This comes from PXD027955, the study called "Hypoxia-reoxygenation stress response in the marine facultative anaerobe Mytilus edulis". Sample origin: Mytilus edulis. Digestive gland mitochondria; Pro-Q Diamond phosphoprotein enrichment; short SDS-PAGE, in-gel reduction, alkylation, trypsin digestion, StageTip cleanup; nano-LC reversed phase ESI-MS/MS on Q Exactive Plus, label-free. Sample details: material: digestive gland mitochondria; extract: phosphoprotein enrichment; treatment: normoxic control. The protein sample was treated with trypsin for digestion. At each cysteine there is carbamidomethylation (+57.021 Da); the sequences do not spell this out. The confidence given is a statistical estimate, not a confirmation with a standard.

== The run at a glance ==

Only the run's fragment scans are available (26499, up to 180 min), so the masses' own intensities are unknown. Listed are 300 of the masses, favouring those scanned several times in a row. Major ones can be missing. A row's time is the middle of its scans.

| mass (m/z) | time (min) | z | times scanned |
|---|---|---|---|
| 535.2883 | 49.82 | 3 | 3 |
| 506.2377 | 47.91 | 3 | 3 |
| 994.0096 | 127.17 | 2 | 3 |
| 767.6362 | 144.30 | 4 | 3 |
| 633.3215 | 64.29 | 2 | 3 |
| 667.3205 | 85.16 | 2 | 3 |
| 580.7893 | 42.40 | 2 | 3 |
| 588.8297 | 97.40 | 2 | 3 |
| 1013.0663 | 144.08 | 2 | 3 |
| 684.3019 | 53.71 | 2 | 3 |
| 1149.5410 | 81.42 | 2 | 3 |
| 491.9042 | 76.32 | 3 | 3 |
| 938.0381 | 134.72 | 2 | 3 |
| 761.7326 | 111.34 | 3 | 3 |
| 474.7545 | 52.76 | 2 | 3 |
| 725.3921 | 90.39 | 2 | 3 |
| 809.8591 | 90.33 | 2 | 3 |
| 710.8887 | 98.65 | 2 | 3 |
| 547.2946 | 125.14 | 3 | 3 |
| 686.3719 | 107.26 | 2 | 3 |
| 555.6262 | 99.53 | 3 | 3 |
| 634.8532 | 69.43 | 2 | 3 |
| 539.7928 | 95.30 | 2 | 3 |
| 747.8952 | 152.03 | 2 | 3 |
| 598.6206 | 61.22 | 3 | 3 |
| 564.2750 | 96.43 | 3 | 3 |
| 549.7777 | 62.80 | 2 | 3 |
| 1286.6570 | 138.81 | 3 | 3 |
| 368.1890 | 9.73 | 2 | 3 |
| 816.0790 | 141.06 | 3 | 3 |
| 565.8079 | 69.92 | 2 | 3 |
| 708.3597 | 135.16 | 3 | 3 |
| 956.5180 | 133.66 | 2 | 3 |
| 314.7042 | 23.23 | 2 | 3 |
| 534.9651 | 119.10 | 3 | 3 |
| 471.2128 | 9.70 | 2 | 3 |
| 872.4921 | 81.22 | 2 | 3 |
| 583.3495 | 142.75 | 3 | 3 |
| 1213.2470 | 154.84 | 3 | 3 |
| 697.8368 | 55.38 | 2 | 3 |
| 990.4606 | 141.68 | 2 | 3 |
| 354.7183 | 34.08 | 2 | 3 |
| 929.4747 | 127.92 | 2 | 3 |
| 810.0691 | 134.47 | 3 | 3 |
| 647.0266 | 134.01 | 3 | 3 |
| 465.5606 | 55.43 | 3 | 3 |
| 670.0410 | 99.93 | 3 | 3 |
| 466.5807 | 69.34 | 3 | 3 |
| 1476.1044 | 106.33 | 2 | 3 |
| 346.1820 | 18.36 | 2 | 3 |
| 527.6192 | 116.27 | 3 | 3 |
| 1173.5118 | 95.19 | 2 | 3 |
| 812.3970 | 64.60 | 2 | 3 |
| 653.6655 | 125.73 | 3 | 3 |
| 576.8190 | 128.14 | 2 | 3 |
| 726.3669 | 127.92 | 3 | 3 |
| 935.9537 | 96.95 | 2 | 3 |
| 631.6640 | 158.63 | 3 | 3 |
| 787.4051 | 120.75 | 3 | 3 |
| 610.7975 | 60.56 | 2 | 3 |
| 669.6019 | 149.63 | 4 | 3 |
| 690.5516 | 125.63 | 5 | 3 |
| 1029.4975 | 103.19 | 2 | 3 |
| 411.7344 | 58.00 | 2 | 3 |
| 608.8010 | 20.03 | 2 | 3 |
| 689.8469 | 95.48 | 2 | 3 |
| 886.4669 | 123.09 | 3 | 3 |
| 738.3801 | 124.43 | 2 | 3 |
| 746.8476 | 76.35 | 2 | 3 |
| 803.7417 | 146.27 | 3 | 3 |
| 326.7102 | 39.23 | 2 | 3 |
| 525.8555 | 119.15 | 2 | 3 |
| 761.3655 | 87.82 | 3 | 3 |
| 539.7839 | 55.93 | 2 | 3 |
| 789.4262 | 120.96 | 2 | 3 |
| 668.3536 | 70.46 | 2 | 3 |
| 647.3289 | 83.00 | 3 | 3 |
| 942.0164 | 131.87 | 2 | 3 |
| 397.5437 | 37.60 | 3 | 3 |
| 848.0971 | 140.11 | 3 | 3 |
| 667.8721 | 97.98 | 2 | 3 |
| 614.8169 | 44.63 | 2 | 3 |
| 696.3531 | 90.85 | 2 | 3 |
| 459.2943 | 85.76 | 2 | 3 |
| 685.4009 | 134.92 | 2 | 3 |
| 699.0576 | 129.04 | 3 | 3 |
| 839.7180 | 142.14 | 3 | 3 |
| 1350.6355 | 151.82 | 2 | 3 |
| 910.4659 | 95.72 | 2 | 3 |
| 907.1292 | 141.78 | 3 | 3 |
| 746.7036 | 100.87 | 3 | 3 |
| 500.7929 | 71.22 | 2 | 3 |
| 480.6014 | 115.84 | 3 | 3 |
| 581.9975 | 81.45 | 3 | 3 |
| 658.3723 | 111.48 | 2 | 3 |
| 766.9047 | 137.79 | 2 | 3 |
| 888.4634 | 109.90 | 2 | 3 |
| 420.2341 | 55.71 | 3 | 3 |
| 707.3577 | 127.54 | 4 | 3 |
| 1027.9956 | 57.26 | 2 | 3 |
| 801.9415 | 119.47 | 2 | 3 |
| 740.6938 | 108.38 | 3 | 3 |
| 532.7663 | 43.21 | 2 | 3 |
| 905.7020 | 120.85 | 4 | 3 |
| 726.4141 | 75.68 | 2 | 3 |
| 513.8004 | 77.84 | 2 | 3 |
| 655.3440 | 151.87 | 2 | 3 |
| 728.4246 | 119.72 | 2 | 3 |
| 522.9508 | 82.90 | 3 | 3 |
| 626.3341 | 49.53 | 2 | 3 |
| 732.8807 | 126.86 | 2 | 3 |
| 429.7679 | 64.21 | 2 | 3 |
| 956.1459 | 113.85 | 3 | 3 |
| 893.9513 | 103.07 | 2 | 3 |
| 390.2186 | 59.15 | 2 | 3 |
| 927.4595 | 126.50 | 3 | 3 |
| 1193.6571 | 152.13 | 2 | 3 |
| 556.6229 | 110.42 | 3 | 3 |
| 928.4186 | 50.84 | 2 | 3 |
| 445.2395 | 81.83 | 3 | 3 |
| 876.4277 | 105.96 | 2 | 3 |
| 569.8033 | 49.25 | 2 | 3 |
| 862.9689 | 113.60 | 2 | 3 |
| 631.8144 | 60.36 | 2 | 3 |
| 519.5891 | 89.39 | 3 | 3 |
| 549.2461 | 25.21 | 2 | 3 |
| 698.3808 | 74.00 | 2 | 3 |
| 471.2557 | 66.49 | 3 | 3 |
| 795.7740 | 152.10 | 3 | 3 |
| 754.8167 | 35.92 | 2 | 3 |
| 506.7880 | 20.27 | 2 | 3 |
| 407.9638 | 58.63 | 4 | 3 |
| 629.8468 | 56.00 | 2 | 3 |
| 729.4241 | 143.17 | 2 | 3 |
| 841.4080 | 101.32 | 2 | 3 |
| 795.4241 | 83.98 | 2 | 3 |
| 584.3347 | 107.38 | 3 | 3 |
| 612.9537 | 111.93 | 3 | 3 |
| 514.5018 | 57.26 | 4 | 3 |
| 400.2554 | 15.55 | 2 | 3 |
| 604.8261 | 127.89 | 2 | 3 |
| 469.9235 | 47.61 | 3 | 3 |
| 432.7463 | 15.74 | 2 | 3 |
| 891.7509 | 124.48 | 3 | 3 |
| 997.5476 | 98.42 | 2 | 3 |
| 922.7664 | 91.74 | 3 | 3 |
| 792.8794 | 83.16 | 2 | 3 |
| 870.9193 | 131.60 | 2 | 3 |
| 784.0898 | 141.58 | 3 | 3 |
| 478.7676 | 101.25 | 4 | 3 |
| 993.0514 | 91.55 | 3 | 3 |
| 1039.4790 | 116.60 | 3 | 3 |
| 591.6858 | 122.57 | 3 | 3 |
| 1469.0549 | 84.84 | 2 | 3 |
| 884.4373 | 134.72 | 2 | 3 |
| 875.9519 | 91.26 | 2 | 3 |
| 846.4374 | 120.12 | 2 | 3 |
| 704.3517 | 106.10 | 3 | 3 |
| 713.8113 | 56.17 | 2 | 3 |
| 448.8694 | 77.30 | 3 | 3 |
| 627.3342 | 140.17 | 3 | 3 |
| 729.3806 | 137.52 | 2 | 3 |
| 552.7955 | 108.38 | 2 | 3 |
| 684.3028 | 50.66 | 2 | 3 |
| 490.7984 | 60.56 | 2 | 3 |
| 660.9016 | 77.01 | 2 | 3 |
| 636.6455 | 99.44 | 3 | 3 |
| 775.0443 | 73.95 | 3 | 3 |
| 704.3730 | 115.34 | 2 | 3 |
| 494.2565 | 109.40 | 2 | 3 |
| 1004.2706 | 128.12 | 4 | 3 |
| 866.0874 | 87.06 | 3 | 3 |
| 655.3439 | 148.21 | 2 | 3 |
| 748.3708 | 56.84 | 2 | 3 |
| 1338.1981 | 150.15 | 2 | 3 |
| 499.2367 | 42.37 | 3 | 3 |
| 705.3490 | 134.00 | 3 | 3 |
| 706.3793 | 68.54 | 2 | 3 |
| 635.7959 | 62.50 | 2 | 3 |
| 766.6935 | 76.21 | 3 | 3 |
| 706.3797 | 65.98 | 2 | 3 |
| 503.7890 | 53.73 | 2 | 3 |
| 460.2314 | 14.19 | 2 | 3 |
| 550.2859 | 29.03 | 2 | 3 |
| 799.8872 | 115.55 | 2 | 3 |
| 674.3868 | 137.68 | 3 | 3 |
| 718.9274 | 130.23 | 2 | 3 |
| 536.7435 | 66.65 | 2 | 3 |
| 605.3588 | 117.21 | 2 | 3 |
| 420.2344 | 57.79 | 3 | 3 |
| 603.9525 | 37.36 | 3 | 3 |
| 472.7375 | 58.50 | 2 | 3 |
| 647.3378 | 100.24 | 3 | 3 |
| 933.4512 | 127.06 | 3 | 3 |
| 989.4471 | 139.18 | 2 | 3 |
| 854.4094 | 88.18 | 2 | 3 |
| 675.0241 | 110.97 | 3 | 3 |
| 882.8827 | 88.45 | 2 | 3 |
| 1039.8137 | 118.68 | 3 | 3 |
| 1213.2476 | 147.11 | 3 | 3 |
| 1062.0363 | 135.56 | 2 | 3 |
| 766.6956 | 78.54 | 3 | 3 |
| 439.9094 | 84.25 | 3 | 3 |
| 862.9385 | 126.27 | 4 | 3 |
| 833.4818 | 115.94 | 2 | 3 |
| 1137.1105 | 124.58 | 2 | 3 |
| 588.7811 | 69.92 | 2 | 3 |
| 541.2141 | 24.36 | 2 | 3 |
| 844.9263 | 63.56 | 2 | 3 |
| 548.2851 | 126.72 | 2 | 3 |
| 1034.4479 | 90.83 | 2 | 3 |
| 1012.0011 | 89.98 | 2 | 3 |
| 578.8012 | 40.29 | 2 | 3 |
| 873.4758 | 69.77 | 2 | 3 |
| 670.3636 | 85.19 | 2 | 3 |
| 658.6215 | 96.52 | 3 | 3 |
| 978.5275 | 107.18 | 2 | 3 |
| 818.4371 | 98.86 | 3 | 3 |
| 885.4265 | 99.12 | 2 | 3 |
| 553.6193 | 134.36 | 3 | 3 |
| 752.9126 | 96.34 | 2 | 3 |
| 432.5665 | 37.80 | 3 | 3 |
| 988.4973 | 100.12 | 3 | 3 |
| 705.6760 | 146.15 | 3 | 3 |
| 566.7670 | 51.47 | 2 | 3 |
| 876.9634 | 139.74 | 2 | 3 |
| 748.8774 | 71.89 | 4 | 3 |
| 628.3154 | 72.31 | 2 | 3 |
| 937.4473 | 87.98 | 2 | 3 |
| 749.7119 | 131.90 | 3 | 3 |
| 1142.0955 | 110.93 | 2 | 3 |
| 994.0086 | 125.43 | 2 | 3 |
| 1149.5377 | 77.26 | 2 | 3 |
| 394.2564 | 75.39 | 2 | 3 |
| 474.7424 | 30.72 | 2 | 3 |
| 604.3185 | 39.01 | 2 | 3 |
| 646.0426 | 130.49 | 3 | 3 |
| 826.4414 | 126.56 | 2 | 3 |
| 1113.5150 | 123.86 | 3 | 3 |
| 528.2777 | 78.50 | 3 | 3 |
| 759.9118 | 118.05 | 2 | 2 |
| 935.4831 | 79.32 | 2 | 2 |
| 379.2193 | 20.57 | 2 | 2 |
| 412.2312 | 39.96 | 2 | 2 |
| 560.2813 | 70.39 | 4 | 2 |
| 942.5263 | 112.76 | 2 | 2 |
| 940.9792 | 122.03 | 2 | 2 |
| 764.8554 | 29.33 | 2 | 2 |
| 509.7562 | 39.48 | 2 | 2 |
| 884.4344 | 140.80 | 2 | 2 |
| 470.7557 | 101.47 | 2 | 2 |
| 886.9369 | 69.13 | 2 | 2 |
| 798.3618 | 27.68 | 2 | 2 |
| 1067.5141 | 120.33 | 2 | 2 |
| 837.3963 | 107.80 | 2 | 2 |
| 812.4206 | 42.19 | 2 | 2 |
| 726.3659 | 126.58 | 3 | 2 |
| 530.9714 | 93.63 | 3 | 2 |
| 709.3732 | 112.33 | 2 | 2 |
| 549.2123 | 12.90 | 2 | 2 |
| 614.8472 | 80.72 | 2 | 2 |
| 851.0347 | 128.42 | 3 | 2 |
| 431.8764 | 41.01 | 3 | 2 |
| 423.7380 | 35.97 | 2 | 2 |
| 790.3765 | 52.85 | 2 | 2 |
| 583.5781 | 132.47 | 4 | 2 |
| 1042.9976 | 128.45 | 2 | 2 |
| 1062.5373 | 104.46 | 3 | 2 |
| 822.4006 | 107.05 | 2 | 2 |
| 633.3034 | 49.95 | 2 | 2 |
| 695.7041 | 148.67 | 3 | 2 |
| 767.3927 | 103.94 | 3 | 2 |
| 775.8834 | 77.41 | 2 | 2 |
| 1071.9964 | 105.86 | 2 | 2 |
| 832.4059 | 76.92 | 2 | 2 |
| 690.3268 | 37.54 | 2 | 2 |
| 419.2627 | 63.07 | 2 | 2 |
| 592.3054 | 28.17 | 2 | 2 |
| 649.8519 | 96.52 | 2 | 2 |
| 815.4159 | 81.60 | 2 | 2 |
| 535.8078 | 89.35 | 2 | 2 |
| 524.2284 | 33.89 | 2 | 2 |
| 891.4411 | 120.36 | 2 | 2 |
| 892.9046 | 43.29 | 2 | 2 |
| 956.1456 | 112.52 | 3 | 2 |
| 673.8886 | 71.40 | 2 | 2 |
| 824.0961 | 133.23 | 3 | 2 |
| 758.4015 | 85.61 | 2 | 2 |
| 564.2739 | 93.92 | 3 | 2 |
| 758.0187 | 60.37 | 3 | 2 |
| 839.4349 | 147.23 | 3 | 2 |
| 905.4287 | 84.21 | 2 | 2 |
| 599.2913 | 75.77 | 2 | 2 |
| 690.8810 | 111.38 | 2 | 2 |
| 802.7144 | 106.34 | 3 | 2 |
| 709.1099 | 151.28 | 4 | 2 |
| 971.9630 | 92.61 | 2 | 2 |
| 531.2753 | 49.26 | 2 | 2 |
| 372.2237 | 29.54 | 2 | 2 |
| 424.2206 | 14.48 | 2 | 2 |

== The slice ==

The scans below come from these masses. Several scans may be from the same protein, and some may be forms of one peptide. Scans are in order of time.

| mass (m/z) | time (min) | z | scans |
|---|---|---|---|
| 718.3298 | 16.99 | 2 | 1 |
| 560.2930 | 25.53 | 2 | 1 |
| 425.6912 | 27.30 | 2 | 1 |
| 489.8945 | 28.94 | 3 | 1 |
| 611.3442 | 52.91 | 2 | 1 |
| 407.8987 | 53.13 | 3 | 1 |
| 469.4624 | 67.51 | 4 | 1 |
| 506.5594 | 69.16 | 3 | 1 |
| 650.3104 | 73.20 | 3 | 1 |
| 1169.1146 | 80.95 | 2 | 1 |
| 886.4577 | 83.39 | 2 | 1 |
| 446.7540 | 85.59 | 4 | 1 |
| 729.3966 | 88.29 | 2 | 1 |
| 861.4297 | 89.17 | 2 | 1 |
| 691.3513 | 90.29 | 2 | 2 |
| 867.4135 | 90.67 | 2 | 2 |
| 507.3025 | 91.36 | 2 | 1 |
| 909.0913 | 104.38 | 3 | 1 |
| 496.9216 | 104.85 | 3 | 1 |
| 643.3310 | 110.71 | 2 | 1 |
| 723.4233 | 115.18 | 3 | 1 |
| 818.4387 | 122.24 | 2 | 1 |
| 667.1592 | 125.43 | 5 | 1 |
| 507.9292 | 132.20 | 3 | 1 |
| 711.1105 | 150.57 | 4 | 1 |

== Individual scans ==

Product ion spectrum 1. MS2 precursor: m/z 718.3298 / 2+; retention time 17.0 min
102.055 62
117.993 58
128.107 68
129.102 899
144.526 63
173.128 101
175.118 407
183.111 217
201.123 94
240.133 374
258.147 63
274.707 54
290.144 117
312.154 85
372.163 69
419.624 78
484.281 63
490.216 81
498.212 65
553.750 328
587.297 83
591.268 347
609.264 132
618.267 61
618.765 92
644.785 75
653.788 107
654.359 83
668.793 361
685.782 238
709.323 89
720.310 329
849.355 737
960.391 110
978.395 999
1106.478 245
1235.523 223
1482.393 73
Fragment annotation:
102.055,immonium E
173.128,a2
175.118,y1
183.111,b2-H2O
201.123,b2
290.144,y2
312.154,b3-H2O
490.216,y4
553.750,y9++
587.297,b5
591.268,y5
609.264,y10-H2O++
618.267,y10++
618.765,y10++ M+1
668.793,y11++
709.323,precursor-H2O++
720.310,y6
849.355,y7
960.391,y8-H2O
978.395,y8
1106.478,y9
1235.523,y10
Candidate peptides: {"VTEKEEETAEDR": "secure"}

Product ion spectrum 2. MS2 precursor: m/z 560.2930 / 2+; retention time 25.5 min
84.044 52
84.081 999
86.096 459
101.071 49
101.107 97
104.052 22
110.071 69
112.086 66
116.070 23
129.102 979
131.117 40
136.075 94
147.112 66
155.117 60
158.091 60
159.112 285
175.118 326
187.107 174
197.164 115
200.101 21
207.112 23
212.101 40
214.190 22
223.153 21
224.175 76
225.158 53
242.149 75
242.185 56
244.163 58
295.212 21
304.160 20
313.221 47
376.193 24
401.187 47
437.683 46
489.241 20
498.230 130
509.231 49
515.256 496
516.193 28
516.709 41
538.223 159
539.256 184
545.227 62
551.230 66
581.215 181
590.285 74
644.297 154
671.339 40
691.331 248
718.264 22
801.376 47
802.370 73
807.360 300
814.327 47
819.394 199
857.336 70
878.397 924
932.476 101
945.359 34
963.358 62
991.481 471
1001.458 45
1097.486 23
Fragment annotation:
84.044,immonium E-H2O
84.081,immonium K-NH3
86.096,immonium L/I
101.107,a1
112.086,immonium R-NH3
136.075,immonium Y
158.091,y1-NH3
175.118,y1
212.101,int. PN
214.190,a2
224.175,b2-H2O
225.158,b2-NH3
242.185,b2
295.212,b3-H2O
304.160,y2
313.221,b3
498.230,y4-NH3
515.256,y4
644.297,y5
807.360,y6
878.397,y7
991.481,y8
Candidate peptides: {"KLAYEPNER": "secure"}

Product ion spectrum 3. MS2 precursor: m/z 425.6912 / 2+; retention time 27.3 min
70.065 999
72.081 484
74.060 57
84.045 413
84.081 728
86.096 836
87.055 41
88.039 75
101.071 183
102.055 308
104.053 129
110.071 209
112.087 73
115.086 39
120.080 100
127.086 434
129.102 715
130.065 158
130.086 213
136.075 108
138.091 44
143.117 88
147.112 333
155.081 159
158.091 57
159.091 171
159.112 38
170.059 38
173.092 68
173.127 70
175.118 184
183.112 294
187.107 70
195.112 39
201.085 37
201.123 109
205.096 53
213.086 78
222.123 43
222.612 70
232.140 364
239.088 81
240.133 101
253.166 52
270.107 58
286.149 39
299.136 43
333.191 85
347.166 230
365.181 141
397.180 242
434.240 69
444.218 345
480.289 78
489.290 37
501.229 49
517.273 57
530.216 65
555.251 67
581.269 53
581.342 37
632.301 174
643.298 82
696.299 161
Fragment annotation:
70.065,immonium P
74.060,immonium T
84.081,immonium K-NH3
88.039,immonium D
104.053,immonium M
127.086,a2
129.102,y1-H2O
130.086,y1-NH3
147.112,y1
155.081,b2
159.091,immonium W
270.107,b3
333.191,y2
365.181,y6-CH4SO++
397.180,y6++
434.240,y3
517.273,y4-CH4SO
581.269,y4
632.301,y5-CH4SO
696.299,y5
Candidate peptides: {"GPDM(ox)TWK": "secure"}

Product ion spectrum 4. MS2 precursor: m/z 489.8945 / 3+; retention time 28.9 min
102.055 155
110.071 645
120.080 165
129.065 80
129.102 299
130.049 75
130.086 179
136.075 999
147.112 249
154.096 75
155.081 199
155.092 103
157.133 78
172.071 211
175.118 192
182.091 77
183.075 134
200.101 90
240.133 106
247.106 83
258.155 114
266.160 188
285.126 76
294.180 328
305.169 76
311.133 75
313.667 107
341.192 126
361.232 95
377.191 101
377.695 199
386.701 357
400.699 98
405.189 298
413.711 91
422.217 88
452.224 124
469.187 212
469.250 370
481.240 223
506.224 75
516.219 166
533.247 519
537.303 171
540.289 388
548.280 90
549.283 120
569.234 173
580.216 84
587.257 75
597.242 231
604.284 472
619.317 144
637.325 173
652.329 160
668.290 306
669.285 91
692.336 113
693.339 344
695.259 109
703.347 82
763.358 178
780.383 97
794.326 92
Fragment annotation:
102.055,immonium E
110.071,immonium H
136.075,immonium Y
175.118,y1
258.155,y2-CH4SO
266.160,b2
361.232,b3-H2O
400.699,b6++
405.189,y3-CH4SO
469.187,y3
533.247,y4-CH4SO
580.216,y4-NH3
597.242,y4
604.284,y5-CH4SO
619.317,b5-H2O
637.325,b5
668.290,y5
Candidate peptides: {"HKLEEYAQM(ox)M(ox)R": "secure"}

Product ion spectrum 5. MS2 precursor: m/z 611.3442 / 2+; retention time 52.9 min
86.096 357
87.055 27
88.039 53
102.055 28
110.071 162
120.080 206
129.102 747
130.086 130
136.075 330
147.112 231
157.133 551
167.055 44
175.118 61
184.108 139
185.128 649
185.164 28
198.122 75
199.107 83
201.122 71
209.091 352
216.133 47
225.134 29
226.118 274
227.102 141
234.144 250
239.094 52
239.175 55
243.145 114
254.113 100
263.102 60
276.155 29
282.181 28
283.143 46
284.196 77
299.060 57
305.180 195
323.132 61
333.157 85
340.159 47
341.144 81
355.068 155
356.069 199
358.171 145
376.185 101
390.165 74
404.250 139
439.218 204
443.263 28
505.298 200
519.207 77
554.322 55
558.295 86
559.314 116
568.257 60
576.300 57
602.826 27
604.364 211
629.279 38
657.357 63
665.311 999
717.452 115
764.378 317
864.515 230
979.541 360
Fragment annotation:
86.096,immonium L/I
87.055,a1
88.039,immonium D
120.080,immonium F
129.102,y1-H2O
130.086,y1-NH3
147.112,y1
216.133,y2-H2O
225.134,b2-H2O
226.118,b2-NH3
234.144,y2
243.145,b2
305.180,y3
340.159,b3-H2O
341.144,b3-NH3
358.171,b3
376.185,int. DFI
404.250,y4
505.298,y5
554.322,y10++
602.826,precursor-NH3++
604.364,y6
717.452,y7
864.515,y8
979.541,y9
Candidate peptides: {"NKDFIVTVASK": "secure"}

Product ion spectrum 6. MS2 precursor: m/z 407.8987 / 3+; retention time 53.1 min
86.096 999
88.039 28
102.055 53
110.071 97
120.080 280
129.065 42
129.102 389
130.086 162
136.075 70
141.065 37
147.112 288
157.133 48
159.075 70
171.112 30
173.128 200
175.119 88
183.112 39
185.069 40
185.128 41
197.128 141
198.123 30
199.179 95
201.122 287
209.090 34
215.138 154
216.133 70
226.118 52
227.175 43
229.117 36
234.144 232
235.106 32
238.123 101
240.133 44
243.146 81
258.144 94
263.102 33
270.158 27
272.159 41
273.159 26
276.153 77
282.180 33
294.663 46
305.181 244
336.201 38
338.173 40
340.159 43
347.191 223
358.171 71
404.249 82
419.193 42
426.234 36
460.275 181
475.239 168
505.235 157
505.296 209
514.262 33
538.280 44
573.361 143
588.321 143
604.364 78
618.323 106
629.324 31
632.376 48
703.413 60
Same neutral mass as scan 5, in a different charge state and at about the same time. Shared peaks include scan 5's b2, b3, y1, y2, y3, y4, y5 and y6.
Fragment annotation:
86.096,immonium L/I
88.039,immonium D
120.080,immonium F
129.102,y1-H2O
130.086,y1-NH3
141.065,int. AS-H2O
147.112,y1
159.075,int. AS
171.112,int. VA
173.128,int. VT-CO
183.112,int. VT-H2O
201.122,int. VT
216.133,y2-H2O
226.118,b2-NH3
234.144,y2
235.106,int. DF-CO
240.133,int. VAS-H2O
243.146,b2
258.144,int. VAS
263.102,int. DF
272.159,int. TVA
305.181,y3
340.159,b3-H2O
358.171,b3
404.249,y4
505.235,b4
505.296,y5
604.364,y6
618.323,b5
Candidate peptides: {"NKDFIVTVASK": "secure"}

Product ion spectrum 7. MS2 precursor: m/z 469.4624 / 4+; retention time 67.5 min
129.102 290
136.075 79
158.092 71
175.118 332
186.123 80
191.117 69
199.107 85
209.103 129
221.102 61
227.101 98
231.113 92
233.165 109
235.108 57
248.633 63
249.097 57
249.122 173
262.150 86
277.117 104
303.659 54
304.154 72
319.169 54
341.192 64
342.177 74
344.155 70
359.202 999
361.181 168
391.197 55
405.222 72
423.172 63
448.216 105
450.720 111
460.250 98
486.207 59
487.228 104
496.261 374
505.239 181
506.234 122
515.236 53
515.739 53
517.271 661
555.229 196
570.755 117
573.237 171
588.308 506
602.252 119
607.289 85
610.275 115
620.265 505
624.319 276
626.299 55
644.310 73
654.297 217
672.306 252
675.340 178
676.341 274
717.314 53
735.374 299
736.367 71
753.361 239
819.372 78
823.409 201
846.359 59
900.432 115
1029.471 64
Fragment annotation:
158.092,y1-NH3
175.118,y1
186.123,int. GK
199.107,int. PE-CO
227.101,int. PE
248.633,y4++
249.122,int. EF-CO
262.150,y2
277.117,int. EF
303.659,y5-H2O++
341.192,y3-H2O
342.177,y3-NH3
359.202,y3
391.197,int. KFD
448.216,int. GKFD
450.720,y7++
487.228,b5-H2O
496.261,y4
505.239,b5
506.234,y8-H2O++
515.236,y8++
515.739,y8++ M+1
570.755,y9-H2O++
602.252,b6-H2O
607.289,y5-NH3
620.265,b6
624.319,y5
717.314,b7
753.361,y6
846.359,b8
900.432,y7
1029.471,y8
Candidate peptides: {"DGGKFDPEEFEQHPSR": "secure"}

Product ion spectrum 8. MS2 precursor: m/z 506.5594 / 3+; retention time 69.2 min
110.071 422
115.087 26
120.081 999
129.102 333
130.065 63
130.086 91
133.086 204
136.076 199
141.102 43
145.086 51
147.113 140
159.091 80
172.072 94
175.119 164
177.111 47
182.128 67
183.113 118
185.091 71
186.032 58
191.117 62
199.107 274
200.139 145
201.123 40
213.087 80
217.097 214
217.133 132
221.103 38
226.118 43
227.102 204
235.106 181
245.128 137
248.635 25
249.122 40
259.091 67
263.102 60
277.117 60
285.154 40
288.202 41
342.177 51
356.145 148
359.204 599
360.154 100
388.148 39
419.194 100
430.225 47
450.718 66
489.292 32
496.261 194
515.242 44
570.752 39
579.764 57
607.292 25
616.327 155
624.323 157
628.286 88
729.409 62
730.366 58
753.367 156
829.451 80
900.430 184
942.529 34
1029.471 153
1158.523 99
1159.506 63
Relative to scan 7, the neutral mass is about 357.16 Da lighter. Recurring here: that scan's y4, y4++, y5, y6, y7, y7++, y8 and y8++. Moved by the same mass: scan 7's b6 to 263.102 (b2 here), b7 to 360.154 (b3 here).
Fragment annotation:
110.071,immonium H
120.081,immonium F
175.119,y1
185.091,int. PS
199.107,int. PE-CO
213.087,int. DP
227.102,int. PE
235.106,a2
245.128,y2-NH3
248.635,y4++
249.122,int. EF-CO
259.091,int. EE
263.102,b2
277.117,int. EF
342.177,y3-NH3
356.145,int. PEE
359.204,y3
360.154,b3
419.194,y10+++
450.718,y7++
496.261,y4
515.242,y8++
570.752,y9-H2O++
579.764,y9++
607.292,y5-NH3
624.323,y5
628.286,y10++
753.367,y6
900.430,y7
1029.471,y8
1158.523,y9
Candidate peptides: {"FDPEEFEQHPSR": "secure"}

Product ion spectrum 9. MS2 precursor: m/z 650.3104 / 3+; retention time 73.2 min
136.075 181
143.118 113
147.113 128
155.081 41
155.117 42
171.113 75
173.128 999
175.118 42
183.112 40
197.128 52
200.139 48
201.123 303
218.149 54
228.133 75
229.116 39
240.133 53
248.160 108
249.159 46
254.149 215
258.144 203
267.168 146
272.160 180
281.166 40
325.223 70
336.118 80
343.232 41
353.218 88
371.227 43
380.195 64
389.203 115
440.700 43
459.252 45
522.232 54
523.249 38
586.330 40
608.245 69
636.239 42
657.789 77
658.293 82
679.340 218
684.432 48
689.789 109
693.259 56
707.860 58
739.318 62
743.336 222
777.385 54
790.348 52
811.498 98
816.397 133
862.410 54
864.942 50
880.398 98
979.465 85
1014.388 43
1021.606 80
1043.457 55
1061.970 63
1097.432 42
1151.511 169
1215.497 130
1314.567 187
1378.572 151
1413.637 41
Fragment annotation:
136.075,immonium Y
143.118,int. GL-CO
147.113,y1
171.113,int. GL
173.128,a2
183.112,b2-H2O
200.139,y2-H2O
201.123,b2
218.149,y2
240.133,b3-H2O
254.149,int. GLT-H2O
258.144,b3
272.160,int. GLT
336.118,int. YGD
343.232,a4
353.218,b4-H2O
371.227,b4
440.700,y8++
459.252,y5-CH4SO
522.232,y9++
523.249,y5
657.789,y12-CH4SO++
658.293,y12-CH4SO++ M+1
679.340,y7-CH4SO
689.789,y12++
739.318,y13++
743.336,y7
816.397,y8-CH4SO
880.398,y8
979.465,y9-CH4SO
1043.457,y9
1151.511,y11-CH4SO
1215.497,y11
1314.567,y12-CH4SO
1378.572,y12
1413.637,y13-CH4SO
Candidate peptides: {"TVGLTVYGDYHGYSAM(ox)AK": "secure"}

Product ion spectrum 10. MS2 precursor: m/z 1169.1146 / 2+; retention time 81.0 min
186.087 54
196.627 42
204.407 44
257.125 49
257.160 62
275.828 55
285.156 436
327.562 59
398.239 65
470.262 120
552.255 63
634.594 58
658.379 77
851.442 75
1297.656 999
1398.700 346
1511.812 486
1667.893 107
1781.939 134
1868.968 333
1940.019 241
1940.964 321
Fragment annotation:
186.087,b2
257.160,a3
285.156,b3
398.239,b4
658.379,y5
1297.656,y10
1398.700,y11
1511.812,y12
1667.893,y14
1781.939,y15
1868.968,y16
1940.019,y17
Candidate peptides: {"NAVIASNGVLTPNHQYIQELR": "secure"}

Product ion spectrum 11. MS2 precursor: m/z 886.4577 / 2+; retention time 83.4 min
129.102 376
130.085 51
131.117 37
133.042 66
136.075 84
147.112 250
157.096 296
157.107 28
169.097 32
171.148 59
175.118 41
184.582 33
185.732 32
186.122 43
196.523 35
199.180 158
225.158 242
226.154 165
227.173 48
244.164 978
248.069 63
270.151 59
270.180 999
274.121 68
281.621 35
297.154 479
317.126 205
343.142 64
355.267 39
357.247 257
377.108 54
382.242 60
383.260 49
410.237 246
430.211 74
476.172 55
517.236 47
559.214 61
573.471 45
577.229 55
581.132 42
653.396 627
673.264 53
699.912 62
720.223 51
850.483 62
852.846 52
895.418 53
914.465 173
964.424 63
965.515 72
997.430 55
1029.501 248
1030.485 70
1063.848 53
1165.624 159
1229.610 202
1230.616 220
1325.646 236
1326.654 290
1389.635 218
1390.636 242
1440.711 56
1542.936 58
Fragment annotation:
129.102,a2
130.085,y1-NH3
133.042,immonium C(cam)
147.112,y1
157.096,b2
169.097,int. PA
199.180,int. LI-CO
226.154,y2-H2O
227.173,int. LI
244.164,y2
248.069,int. CS
270.180,b3
274.121,int. IC
297.154,int. PAQ
355.267,a4
357.247,y3
377.108,int. DNM(ox)
383.260,b4
410.237,int. PAQI
653.396,y6
914.465,y8
1029.501,y9
1229.610,y11
1230.616,y11 M+1
1325.646,y12-CH4SO
1326.654,y12-CH4SO M+1
1389.635,y12
1390.636,y12 M+1
Candidate peptides: {"GVLICSIDNM(ox)PAQIPK": "secure"}

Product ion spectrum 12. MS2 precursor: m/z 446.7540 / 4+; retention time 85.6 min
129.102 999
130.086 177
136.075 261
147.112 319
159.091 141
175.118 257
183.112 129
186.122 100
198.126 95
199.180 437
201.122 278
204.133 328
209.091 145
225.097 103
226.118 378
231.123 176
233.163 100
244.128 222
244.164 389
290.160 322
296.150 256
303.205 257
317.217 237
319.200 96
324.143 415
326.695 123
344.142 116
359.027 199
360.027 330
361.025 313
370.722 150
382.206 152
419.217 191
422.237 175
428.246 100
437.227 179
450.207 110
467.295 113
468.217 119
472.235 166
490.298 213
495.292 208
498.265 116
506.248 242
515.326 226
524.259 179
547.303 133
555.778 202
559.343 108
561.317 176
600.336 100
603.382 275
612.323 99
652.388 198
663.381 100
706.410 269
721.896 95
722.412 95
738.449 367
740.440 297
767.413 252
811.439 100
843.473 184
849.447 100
Fragment annotation:
129.102,y1-H2O
130.086,y1-NH3
147.112,y1
186.122,y2-H2O
199.180,a2
204.133,y2
317.217,y3
422.237,y7++
428.246,y4-H2O
559.343,y5
600.336,y10++
706.410,y6
721.896,y12++
843.473,y7
Candidate peptides: {"LLDKDIDKHFLELGK": "secure"}

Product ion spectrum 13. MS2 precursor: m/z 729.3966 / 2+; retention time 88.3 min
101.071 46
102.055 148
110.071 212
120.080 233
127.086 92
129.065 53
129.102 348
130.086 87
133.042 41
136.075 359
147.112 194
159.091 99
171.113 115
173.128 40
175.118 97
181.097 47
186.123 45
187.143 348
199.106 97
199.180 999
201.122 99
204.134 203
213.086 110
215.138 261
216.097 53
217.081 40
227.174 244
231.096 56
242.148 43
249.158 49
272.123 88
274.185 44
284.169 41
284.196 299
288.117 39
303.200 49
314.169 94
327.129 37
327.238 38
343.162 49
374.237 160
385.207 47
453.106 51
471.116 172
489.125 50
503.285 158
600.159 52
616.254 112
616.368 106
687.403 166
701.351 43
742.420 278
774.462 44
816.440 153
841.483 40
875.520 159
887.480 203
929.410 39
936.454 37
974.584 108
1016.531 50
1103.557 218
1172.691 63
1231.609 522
Fragment annotation:
101.071,int. GA-CO
102.055,immonium E
129.065,int. GA
129.102,y1-H2O
130.086,y1-NH3
147.112,y1
171.113,int. IG
186.123,y2-H2O
199.180,a2
204.134,y2
216.097,int. GAS
217.081,int. SE
227.174,b2
242.148,int. IGA
272.123,int. AEA
284.196,b3
288.117,int. ASE
303.200,y3
314.169,int. EAI
374.237,y4
385.207,int. AEAI
503.285,y5
616.368,y6
687.403,y7
816.440,y8
887.480,y9
1016.531,y10
1103.557,y11
1231.609,y13
Candidate peptides: {"LIGASEAEAIEAVGK": "secure"}

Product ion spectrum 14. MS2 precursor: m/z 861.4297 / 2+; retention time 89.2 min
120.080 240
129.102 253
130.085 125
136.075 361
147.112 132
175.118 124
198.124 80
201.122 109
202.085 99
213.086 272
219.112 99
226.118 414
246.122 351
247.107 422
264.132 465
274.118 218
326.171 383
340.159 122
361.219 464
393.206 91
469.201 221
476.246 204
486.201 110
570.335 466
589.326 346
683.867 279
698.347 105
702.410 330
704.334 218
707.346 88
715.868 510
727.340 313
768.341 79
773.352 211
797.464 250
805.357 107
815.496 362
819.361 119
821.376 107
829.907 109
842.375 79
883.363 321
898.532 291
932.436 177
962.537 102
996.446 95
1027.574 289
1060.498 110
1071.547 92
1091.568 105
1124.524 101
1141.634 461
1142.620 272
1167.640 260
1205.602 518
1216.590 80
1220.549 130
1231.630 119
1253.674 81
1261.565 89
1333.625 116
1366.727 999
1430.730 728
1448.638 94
Fragment annotation:
136.075,immonium Y
175.118,y1
264.132,a2
274.118,b2-H2O
340.159,int. PQN
361.219,y3
469.201,int. PQNE
476.246,y4
589.326,y5
683.867,y12-CH4SO++
702.410,y6
707.346,y12-NH3++
715.868,y12++
815.496,y7
898.532,y8-CH4SO
962.537,y8
1027.574,y9-CH4SO
1091.568,y9
1205.602,y10
1366.727,y12-CH4SO
1430.730,y12
Candidate peptides: {"QYPQNEM(ox)LLLDVSR": "secure"}

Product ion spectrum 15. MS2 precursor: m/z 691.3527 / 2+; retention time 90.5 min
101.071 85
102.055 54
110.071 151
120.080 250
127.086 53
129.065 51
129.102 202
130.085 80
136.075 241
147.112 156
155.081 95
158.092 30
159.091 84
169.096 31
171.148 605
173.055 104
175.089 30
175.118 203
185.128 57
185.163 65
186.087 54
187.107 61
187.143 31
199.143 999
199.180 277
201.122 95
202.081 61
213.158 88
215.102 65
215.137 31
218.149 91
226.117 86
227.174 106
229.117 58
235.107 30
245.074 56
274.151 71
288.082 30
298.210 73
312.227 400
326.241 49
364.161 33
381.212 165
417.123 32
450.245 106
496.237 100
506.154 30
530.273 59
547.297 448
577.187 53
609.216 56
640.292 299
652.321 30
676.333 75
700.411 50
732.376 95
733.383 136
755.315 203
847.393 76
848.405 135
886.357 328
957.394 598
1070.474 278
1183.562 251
Fragment annotation:
129.102,y1-H2O
130.085,y1-NH3
136.075,immonium Y
147.112,y1
171.148,a2
173.055,int. DG
185.128,int. IA
185.163,int. VL-CO
199.143,b2
199.180,int. LI-CO
201.122,y2-NH3
213.158,int. VL
218.149,y2
227.174,int. LI
235.107,int. YA
298.210,int. LIA
312.227,b3
326.241,int. VLI
381.212,y3
496.237,y4
640.292,y6
755.315,y7
886.357,y8
957.394,y9
1070.474,y10
1183.562,y11
Candidate peptides: {"VVLIAMDGSDYAK": "secure"}

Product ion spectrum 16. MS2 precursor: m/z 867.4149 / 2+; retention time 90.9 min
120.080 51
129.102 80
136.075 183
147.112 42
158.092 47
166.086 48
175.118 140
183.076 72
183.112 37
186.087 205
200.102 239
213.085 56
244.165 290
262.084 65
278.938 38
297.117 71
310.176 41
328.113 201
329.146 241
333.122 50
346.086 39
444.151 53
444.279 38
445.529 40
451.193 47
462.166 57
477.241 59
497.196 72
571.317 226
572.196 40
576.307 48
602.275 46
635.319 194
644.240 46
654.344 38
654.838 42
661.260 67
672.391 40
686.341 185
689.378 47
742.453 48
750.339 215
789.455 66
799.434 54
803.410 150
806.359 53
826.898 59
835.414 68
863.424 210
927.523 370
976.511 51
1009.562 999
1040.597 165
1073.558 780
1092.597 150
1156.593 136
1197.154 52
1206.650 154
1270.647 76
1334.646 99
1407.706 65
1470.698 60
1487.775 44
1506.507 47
Fragment annotation:
158.092,y1-NH3
175.118,y1
183.076,b2-NH3
200.102,b2
329.146,b3
333.122,int. ANM(ox)
451.193,y3
462.166,int. EANM(ox)
497.196,b5-NH3
571.317,y5-CH4SO
635.319,y5
644.240,b6-NH3
661.260,b6
686.341,y6-CH4SO
750.339,y6
835.414,precursor-CH4SO++
863.424,y7
976.511,y8
1009.562,y9-CH4SO
1073.558,y9
1156.593,y10-CH4SO
1270.647,y11-CH4SO
1334.646,y11
Candidate peptides: {"AQEANM(ox)PLLDAIM(ox)ER": "secure"}

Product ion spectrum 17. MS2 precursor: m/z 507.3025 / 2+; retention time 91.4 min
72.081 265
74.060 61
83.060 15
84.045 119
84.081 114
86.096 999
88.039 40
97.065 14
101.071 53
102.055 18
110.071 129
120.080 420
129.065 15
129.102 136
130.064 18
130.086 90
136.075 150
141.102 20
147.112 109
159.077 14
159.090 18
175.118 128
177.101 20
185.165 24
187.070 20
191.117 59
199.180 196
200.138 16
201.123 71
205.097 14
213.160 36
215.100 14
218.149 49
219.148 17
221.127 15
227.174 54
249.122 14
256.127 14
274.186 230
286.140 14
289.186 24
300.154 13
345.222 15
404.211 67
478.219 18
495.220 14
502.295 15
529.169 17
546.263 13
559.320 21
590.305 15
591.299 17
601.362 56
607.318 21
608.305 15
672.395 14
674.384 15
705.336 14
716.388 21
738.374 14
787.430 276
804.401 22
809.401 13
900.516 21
Fragment annotation:
72.081,immonium V
86.096,immonium L/I
88.039,immonium D
159.077,int. AD-CO
175.118,y1
185.165,int. VL-CO
187.070,int. AD
199.180,a2
213.160,int. VL
215.100,int. DV
227.174,b2
274.186,y2
286.140,int. ADV
300.154,int. IAD
502.295,y4
601.362,y5
716.388,y6
787.430,y7
900.516,y8
Candidate peptides: {"IIADVLDVR": "secure"}

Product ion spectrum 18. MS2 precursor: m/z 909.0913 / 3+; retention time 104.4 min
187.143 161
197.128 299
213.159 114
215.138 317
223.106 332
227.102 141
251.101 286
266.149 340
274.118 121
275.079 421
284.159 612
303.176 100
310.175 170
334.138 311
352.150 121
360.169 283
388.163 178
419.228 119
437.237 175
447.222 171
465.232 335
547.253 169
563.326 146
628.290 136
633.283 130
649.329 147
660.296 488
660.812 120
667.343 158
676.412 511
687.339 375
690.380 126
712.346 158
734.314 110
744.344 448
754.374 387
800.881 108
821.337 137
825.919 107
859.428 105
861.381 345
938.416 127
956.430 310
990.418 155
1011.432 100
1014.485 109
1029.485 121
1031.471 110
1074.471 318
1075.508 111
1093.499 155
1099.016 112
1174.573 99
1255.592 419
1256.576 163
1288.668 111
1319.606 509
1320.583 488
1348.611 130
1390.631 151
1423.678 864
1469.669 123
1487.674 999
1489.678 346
Fragment annotation:
187.143,a2
197.128,b2-H2O
215.138,b2
223.106,int. SY-CO
227.102,int. PE
251.101,int. SY
266.149,int. PAP
274.118,int. SW
275.079,int. CGG
284.159,b3-H2O
310.175,y2
334.138,int. TSY-H2O
352.150,int. TSY
388.163,int. CGGL
437.237,a4
447.222,b4-H2O
465.232,b4
547.253,y9++
660.296,y11++
667.343,y5
690.380,y6-CH4SO
712.346,y13-CH4SO++
744.344,y13++
754.374,y6
800.881,y14++
938.416,y8-H2O
956.430,y8
1074.471,y19++
1093.499,y9
1255.592,y11-CH4SO
1319.606,y11
1390.631,y12
1423.678,y13-CH4SO
1469.669,y13-H2O
1487.674,y13
Candidate peptides: {"ITSYISWCGGLPAPEHSDSPLM(ox)YK": "secure"}

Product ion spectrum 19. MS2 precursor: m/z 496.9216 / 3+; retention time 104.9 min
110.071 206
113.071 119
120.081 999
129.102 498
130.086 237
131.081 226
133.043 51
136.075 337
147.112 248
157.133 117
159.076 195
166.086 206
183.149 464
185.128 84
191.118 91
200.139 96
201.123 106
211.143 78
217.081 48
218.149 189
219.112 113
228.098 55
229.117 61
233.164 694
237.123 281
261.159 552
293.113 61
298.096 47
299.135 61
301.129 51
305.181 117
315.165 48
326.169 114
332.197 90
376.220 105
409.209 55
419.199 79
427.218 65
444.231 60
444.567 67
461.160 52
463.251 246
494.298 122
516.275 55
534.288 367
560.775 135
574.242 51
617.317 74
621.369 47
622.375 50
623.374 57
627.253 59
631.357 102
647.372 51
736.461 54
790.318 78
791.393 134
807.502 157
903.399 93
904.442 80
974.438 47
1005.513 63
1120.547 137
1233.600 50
Fragment annotation:
110.071,immonium H
129.102,y1-H2O
130.086,y1-NH3
131.081,a2
133.043,immonium C(cam)
136.075,immonium Y
147.112,y1
159.076,b2
200.139,y2-H2O
201.123,y2-NH3
218.149,y2
326.169,int. PID
427.218,int. TPID
444.231,y7-NH3++
461.160,int. CHY
494.298,y4
560.775,y9++
574.242,int. LCHY
617.317,y10++
631.357,y5
791.393,y6
1005.513,y8
1120.547,y9
Candidate peptides: {"GTPIDTLCHYLAK": "secure"}

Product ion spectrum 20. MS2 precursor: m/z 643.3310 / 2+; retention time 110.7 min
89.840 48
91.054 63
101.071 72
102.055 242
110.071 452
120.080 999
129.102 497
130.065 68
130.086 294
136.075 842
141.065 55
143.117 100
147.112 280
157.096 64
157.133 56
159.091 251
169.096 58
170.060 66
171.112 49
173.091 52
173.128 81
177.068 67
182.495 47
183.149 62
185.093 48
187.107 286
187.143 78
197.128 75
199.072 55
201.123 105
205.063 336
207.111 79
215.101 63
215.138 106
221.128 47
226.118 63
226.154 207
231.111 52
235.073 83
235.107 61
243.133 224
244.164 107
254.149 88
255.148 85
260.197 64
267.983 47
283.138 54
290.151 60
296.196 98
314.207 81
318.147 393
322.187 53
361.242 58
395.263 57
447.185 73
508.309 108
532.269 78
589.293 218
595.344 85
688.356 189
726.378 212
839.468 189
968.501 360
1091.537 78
Fragment annotation:
102.055,immonium E
120.080,immonium F
129.102,y1-H2O
130.086,y1-NH3
141.065,b2-CH4SO
147.112,y1
177.068,a2
205.063,b2
254.149,b3-CH4SO
260.197,y2
290.151,a3
318.147,b3
361.242,y3
447.185,b4
508.309,y4
595.344,y5
726.378,y6
839.468,y7
968.501,y8
Candidate peptides: {"M(ox)GIEIMSFTIK": "secure"}

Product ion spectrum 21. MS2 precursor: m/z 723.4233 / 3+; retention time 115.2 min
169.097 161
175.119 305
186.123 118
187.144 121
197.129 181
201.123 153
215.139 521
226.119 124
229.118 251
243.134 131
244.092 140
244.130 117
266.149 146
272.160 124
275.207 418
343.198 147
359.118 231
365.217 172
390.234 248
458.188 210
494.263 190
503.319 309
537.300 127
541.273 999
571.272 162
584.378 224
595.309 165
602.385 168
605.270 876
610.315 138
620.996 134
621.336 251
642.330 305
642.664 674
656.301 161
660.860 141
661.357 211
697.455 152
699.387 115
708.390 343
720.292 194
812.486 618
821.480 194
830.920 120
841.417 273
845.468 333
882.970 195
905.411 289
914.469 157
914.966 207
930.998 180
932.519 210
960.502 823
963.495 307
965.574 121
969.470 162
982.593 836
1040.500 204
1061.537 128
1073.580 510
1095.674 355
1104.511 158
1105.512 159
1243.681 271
Fragment annotation:
275.207,y2
343.198,int. LQT
359.118,int. DDQ
390.234,y3
458.188,int. DDQV
503.319,y4
537.300,y9++
584.378,b5
602.385,y5
697.455,b6
812.486,b7
845.468,y7
960.502,y8
965.574,b9-NH3
982.593,b9
1073.580,y9
1095.674,b10
1243.681,y11
Candidate peptides: {"KLQTIIDLGLLDDQVIDKK": "secure"}

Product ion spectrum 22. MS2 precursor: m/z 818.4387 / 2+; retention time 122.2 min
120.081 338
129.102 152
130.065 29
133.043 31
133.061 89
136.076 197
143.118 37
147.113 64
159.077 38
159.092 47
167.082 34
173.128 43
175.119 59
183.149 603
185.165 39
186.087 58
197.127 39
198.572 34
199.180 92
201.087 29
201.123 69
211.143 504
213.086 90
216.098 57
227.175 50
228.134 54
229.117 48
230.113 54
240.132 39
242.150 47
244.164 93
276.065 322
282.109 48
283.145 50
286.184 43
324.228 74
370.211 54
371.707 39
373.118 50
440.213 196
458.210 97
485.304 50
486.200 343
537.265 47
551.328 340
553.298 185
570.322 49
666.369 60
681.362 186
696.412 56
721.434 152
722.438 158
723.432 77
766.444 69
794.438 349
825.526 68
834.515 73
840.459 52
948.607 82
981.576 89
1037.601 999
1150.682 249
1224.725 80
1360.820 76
Fragment annotation:
129.102,y1-H2O
133.043,immonium C(cam)
147.113,y1
244.164,y2
276.065,b2
324.228,int. PII
370.211,int. QLQ
373.118,b3
440.213,int. PDVQ
458.210,a4
485.304,y4
486.200,b4
553.298,int. PDVQL
825.526,y7
1037.601,y9
1150.682,y10
1360.820,y12
Candidate peptides: {"DCPIIPDVQLQLPK": "secure"}

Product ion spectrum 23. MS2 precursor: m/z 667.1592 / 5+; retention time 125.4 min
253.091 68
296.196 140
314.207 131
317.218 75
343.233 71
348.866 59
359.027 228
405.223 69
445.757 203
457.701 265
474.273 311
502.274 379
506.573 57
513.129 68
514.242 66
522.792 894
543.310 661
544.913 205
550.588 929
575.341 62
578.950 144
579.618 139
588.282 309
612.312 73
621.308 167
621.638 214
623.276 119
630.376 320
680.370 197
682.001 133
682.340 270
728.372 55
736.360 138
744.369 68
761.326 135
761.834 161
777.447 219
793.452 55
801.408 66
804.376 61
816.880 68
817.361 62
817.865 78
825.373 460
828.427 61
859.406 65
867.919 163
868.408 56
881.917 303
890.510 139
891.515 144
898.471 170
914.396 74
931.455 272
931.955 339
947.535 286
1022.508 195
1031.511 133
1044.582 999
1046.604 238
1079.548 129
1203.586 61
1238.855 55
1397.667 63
Fragment annotation:
253.091,int. HD
296.196,int. ISL-H2O
314.207,int. ISL
317.218,y3
348.866,y10+++
405.223,int. GPLH
445.757,y8++
457.701,b7++
474.273,y9++
502.274,int. PGPLH
514.242,b8++
522.792,y10++
543.310,y5
550.588,b13+++
588.282,b14+++
621.308,b15+++
621.638,b15+++ M+1
680.370,y6
793.452,y7
825.373,b13++
881.917,b14++
890.510,y8
891.515,y8 M+1
914.396,b7
931.455,b15++
931.955,b15++ M+1
947.535,y9
1022.508,b17-H2O++
1031.511,b17++
1044.582,y10
1079.548,b18-NH3++
1397.667,b11
Candidate peptides: {"KNEEFEHLIQEHDIVISLLPGPLHPEVAK": "secure"}

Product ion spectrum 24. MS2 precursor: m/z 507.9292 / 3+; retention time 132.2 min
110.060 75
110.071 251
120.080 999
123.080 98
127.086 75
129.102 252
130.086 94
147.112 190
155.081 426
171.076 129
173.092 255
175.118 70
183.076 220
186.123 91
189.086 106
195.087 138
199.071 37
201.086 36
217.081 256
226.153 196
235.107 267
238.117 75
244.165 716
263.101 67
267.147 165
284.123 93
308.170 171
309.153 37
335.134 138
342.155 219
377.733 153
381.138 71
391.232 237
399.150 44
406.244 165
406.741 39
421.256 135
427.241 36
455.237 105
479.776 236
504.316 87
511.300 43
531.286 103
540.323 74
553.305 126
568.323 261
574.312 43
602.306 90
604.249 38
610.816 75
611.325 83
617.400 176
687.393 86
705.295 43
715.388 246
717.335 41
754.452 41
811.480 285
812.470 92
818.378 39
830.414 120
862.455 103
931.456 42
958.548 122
Fragment annotation:
110.071,immonium H
120.080,immonium F
129.102,y1-H2O
130.086,y1-NH3
147.112,y1
173.092,a2
183.076,b2-H2O
189.086,int. TD-CO
195.087,int. GH
199.071,int. TD-H2O
201.086,b2
217.081,int. TD
226.153,y2-H2O
235.107,int. DF-CO
244.165,y2
263.101,int. DF
284.123,b3-H2O
308.170,int. GHL
342.155,int. FGH
377.733,y6++
391.232,y3
399.150,b4-H2O
406.244,y7++
421.256,int. GHLL
455.237,int. FGHL
479.776,y8++
504.316,y4
511.300,int. HLLF
553.305,y9++
602.306,y10-NH3++
617.400,y5
754.452,y6
811.480,y7
958.548,y8
Candidate peptides: {"EATDFFGHLLFPK": "secure"}

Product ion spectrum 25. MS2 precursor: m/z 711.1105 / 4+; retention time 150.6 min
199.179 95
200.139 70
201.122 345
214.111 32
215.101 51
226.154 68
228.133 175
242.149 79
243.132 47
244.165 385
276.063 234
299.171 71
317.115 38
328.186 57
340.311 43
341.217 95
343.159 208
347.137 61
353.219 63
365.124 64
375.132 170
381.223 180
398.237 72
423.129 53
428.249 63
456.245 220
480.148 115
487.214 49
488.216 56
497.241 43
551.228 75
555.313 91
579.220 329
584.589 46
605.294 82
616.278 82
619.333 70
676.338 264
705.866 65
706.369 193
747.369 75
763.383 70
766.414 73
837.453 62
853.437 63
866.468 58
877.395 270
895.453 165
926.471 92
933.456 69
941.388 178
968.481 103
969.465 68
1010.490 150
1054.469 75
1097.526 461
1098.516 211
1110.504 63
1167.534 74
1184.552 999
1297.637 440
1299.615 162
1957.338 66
Fragment annotation:
200.139,int. LN-CO
201.122,int. LS
215.101,int. DV
226.154,y2-H2O
228.133,int. LN
242.149,int. IQ
244.165,y2
276.063,int. CD
299.171,int. IQG
328.186,int. DVI
341.217,int. VIQ
343.159,int. DLN
365.124,b3
375.132,int. CDV
381.223,y3
398.237,int. VIQG
423.129,int. FCD
428.249,int. NLLS
456.245,int. DVIQ
480.148,b4
488.216,int. CDVI
497.241,y9-NH3++
551.228,a5
579.220,b5
705.866,y13++
766.414,y7
877.395,b8
895.453,y8
926.471,y17++
1010.490,y9
1097.526,y10
1167.534,y11-NH3
1184.552,y11
1297.637,y12
1299.615,b24++
Candidate peptides: {"GFCDVIQGLVDLNLLSSDENSALHPK": "secure"}

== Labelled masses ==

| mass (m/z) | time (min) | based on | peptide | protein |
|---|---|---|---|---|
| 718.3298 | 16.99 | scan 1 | VTEKEEETAEDR | POLG (A0A8S3SLJ1) |
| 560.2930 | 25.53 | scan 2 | KLAYEPNER | AASS (A0A8S3PRE3) |
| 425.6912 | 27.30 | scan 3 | GPDM(ox)TWK | AASS (A0A8S3PRE3) |
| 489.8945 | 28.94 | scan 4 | HKLEEYAQM(ox)M(ox)R | UspA domain-containing protein (A0A8S3QYF4) |
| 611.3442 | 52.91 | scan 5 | NKDFIVTVASK | AASS (A0A8S3PRE3) |
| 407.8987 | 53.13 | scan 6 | NKDFIVTVASK | AASS (A0A8S3PRE3) |
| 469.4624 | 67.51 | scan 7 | DGGKFDPEEFEQHPSR | AASS (A0A8S3PRE3) |
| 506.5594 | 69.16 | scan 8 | FDPEEFEQHPSR | AASS (A0A8S3PRE3) |
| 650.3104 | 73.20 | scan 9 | TVGLTVYGDYHGYSAM(ox)AK | AASS (A0A8S3PRE3) |
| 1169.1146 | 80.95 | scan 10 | NAVIASNGVLTPNHQYIQELR | AASS (A0A8S3PRE3) |
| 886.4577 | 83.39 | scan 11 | GVLICSIDNM(ox)PAQIPK | AASS (A0A8S3PRE3) |
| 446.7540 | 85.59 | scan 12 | LLDKDIDKHFLELGK | POLG (A0A8S3SLJ1) |
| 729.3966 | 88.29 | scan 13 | LIGASEAEAIEAVGK | FLOT (A0A8S3Q062) |
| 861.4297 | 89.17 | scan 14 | QYPQNEM(ox)LLLDVSR | AASS (A0A8S3PRE3) |
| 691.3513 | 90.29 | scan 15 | VVLIAMDGSDYAK | UspA domain-containing protein (A0A8S3QYF4) |
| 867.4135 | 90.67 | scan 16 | AQEANM(ox)PLLDAIM(ox)ER | AASS (A0A8S3PRE3) |
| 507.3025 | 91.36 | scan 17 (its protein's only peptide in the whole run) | IIADVLDVR | Uncharacterized protein KIAA0930 homolog (A0A8S3S9J9) (rests on one peptide) |
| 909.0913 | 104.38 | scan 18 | ITSYISWCGGLPAPEHSDSPLM(ox)YK | AASS (A0A8S3PRE3) |
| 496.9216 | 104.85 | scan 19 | GTPIDTLCHYLAK | AASS (A0A8S3PRE3) |
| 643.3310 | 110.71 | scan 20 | M(ox)GIEIMSFTIK | FLOT (A0A8S3Q062) |
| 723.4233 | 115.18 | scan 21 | KLQTIIDLGLLDDQVIDKK | AASS (A0A8S3PRE3) |
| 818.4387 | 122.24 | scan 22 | DCPIIPDVQLQLPK | POLG (A0A8S3SLJ1) |
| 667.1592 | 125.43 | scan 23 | KNEEFEHLIQEHDIVISLLPGPLHPEVAK | AASS (A0A8S3PRE3) |
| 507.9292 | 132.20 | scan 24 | EATDFFGHLLFPK | AASS (A0A8S3PRE3) |
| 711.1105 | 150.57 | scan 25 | GFCDVIQGLVDLNLLSSDENSALHPK | AASS (A0A8S3PRE3) |

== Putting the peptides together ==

- Scans 1, 12 and 22: 3 peptides of POLG (MEDL_34641, A0A8S3SLJ1). These scans cover residues 121-149 and 502-513 of its 750 residues.
- Scans 2, 3, 5, 6, 7, 8, 9, 10, 11, 14, 16, 18, 19, 21, 23, 24 and 25: 16 peptides of AASS (MEDL_1587, A0A8S3PRE3). These scans cover residues 123-137, 283-298, 403-431, 455-475, 513-523, 534-576, 638-661, 740-772, 804-844 and 866-883 of its 939 residues.
- Scans 4 and 15: 2 peptides of UspA domain-containing protein (MEDL_14608, A0A8S3QYF4). These scans cover residues 11-23 and 82-92 of its 179 residues.
- Scans 13 and 20: 2 peptides of FLOT (MEDL_4428, A0A8S3Q062). These scans cover residues 146-156 and 322-336 of its 425 residues.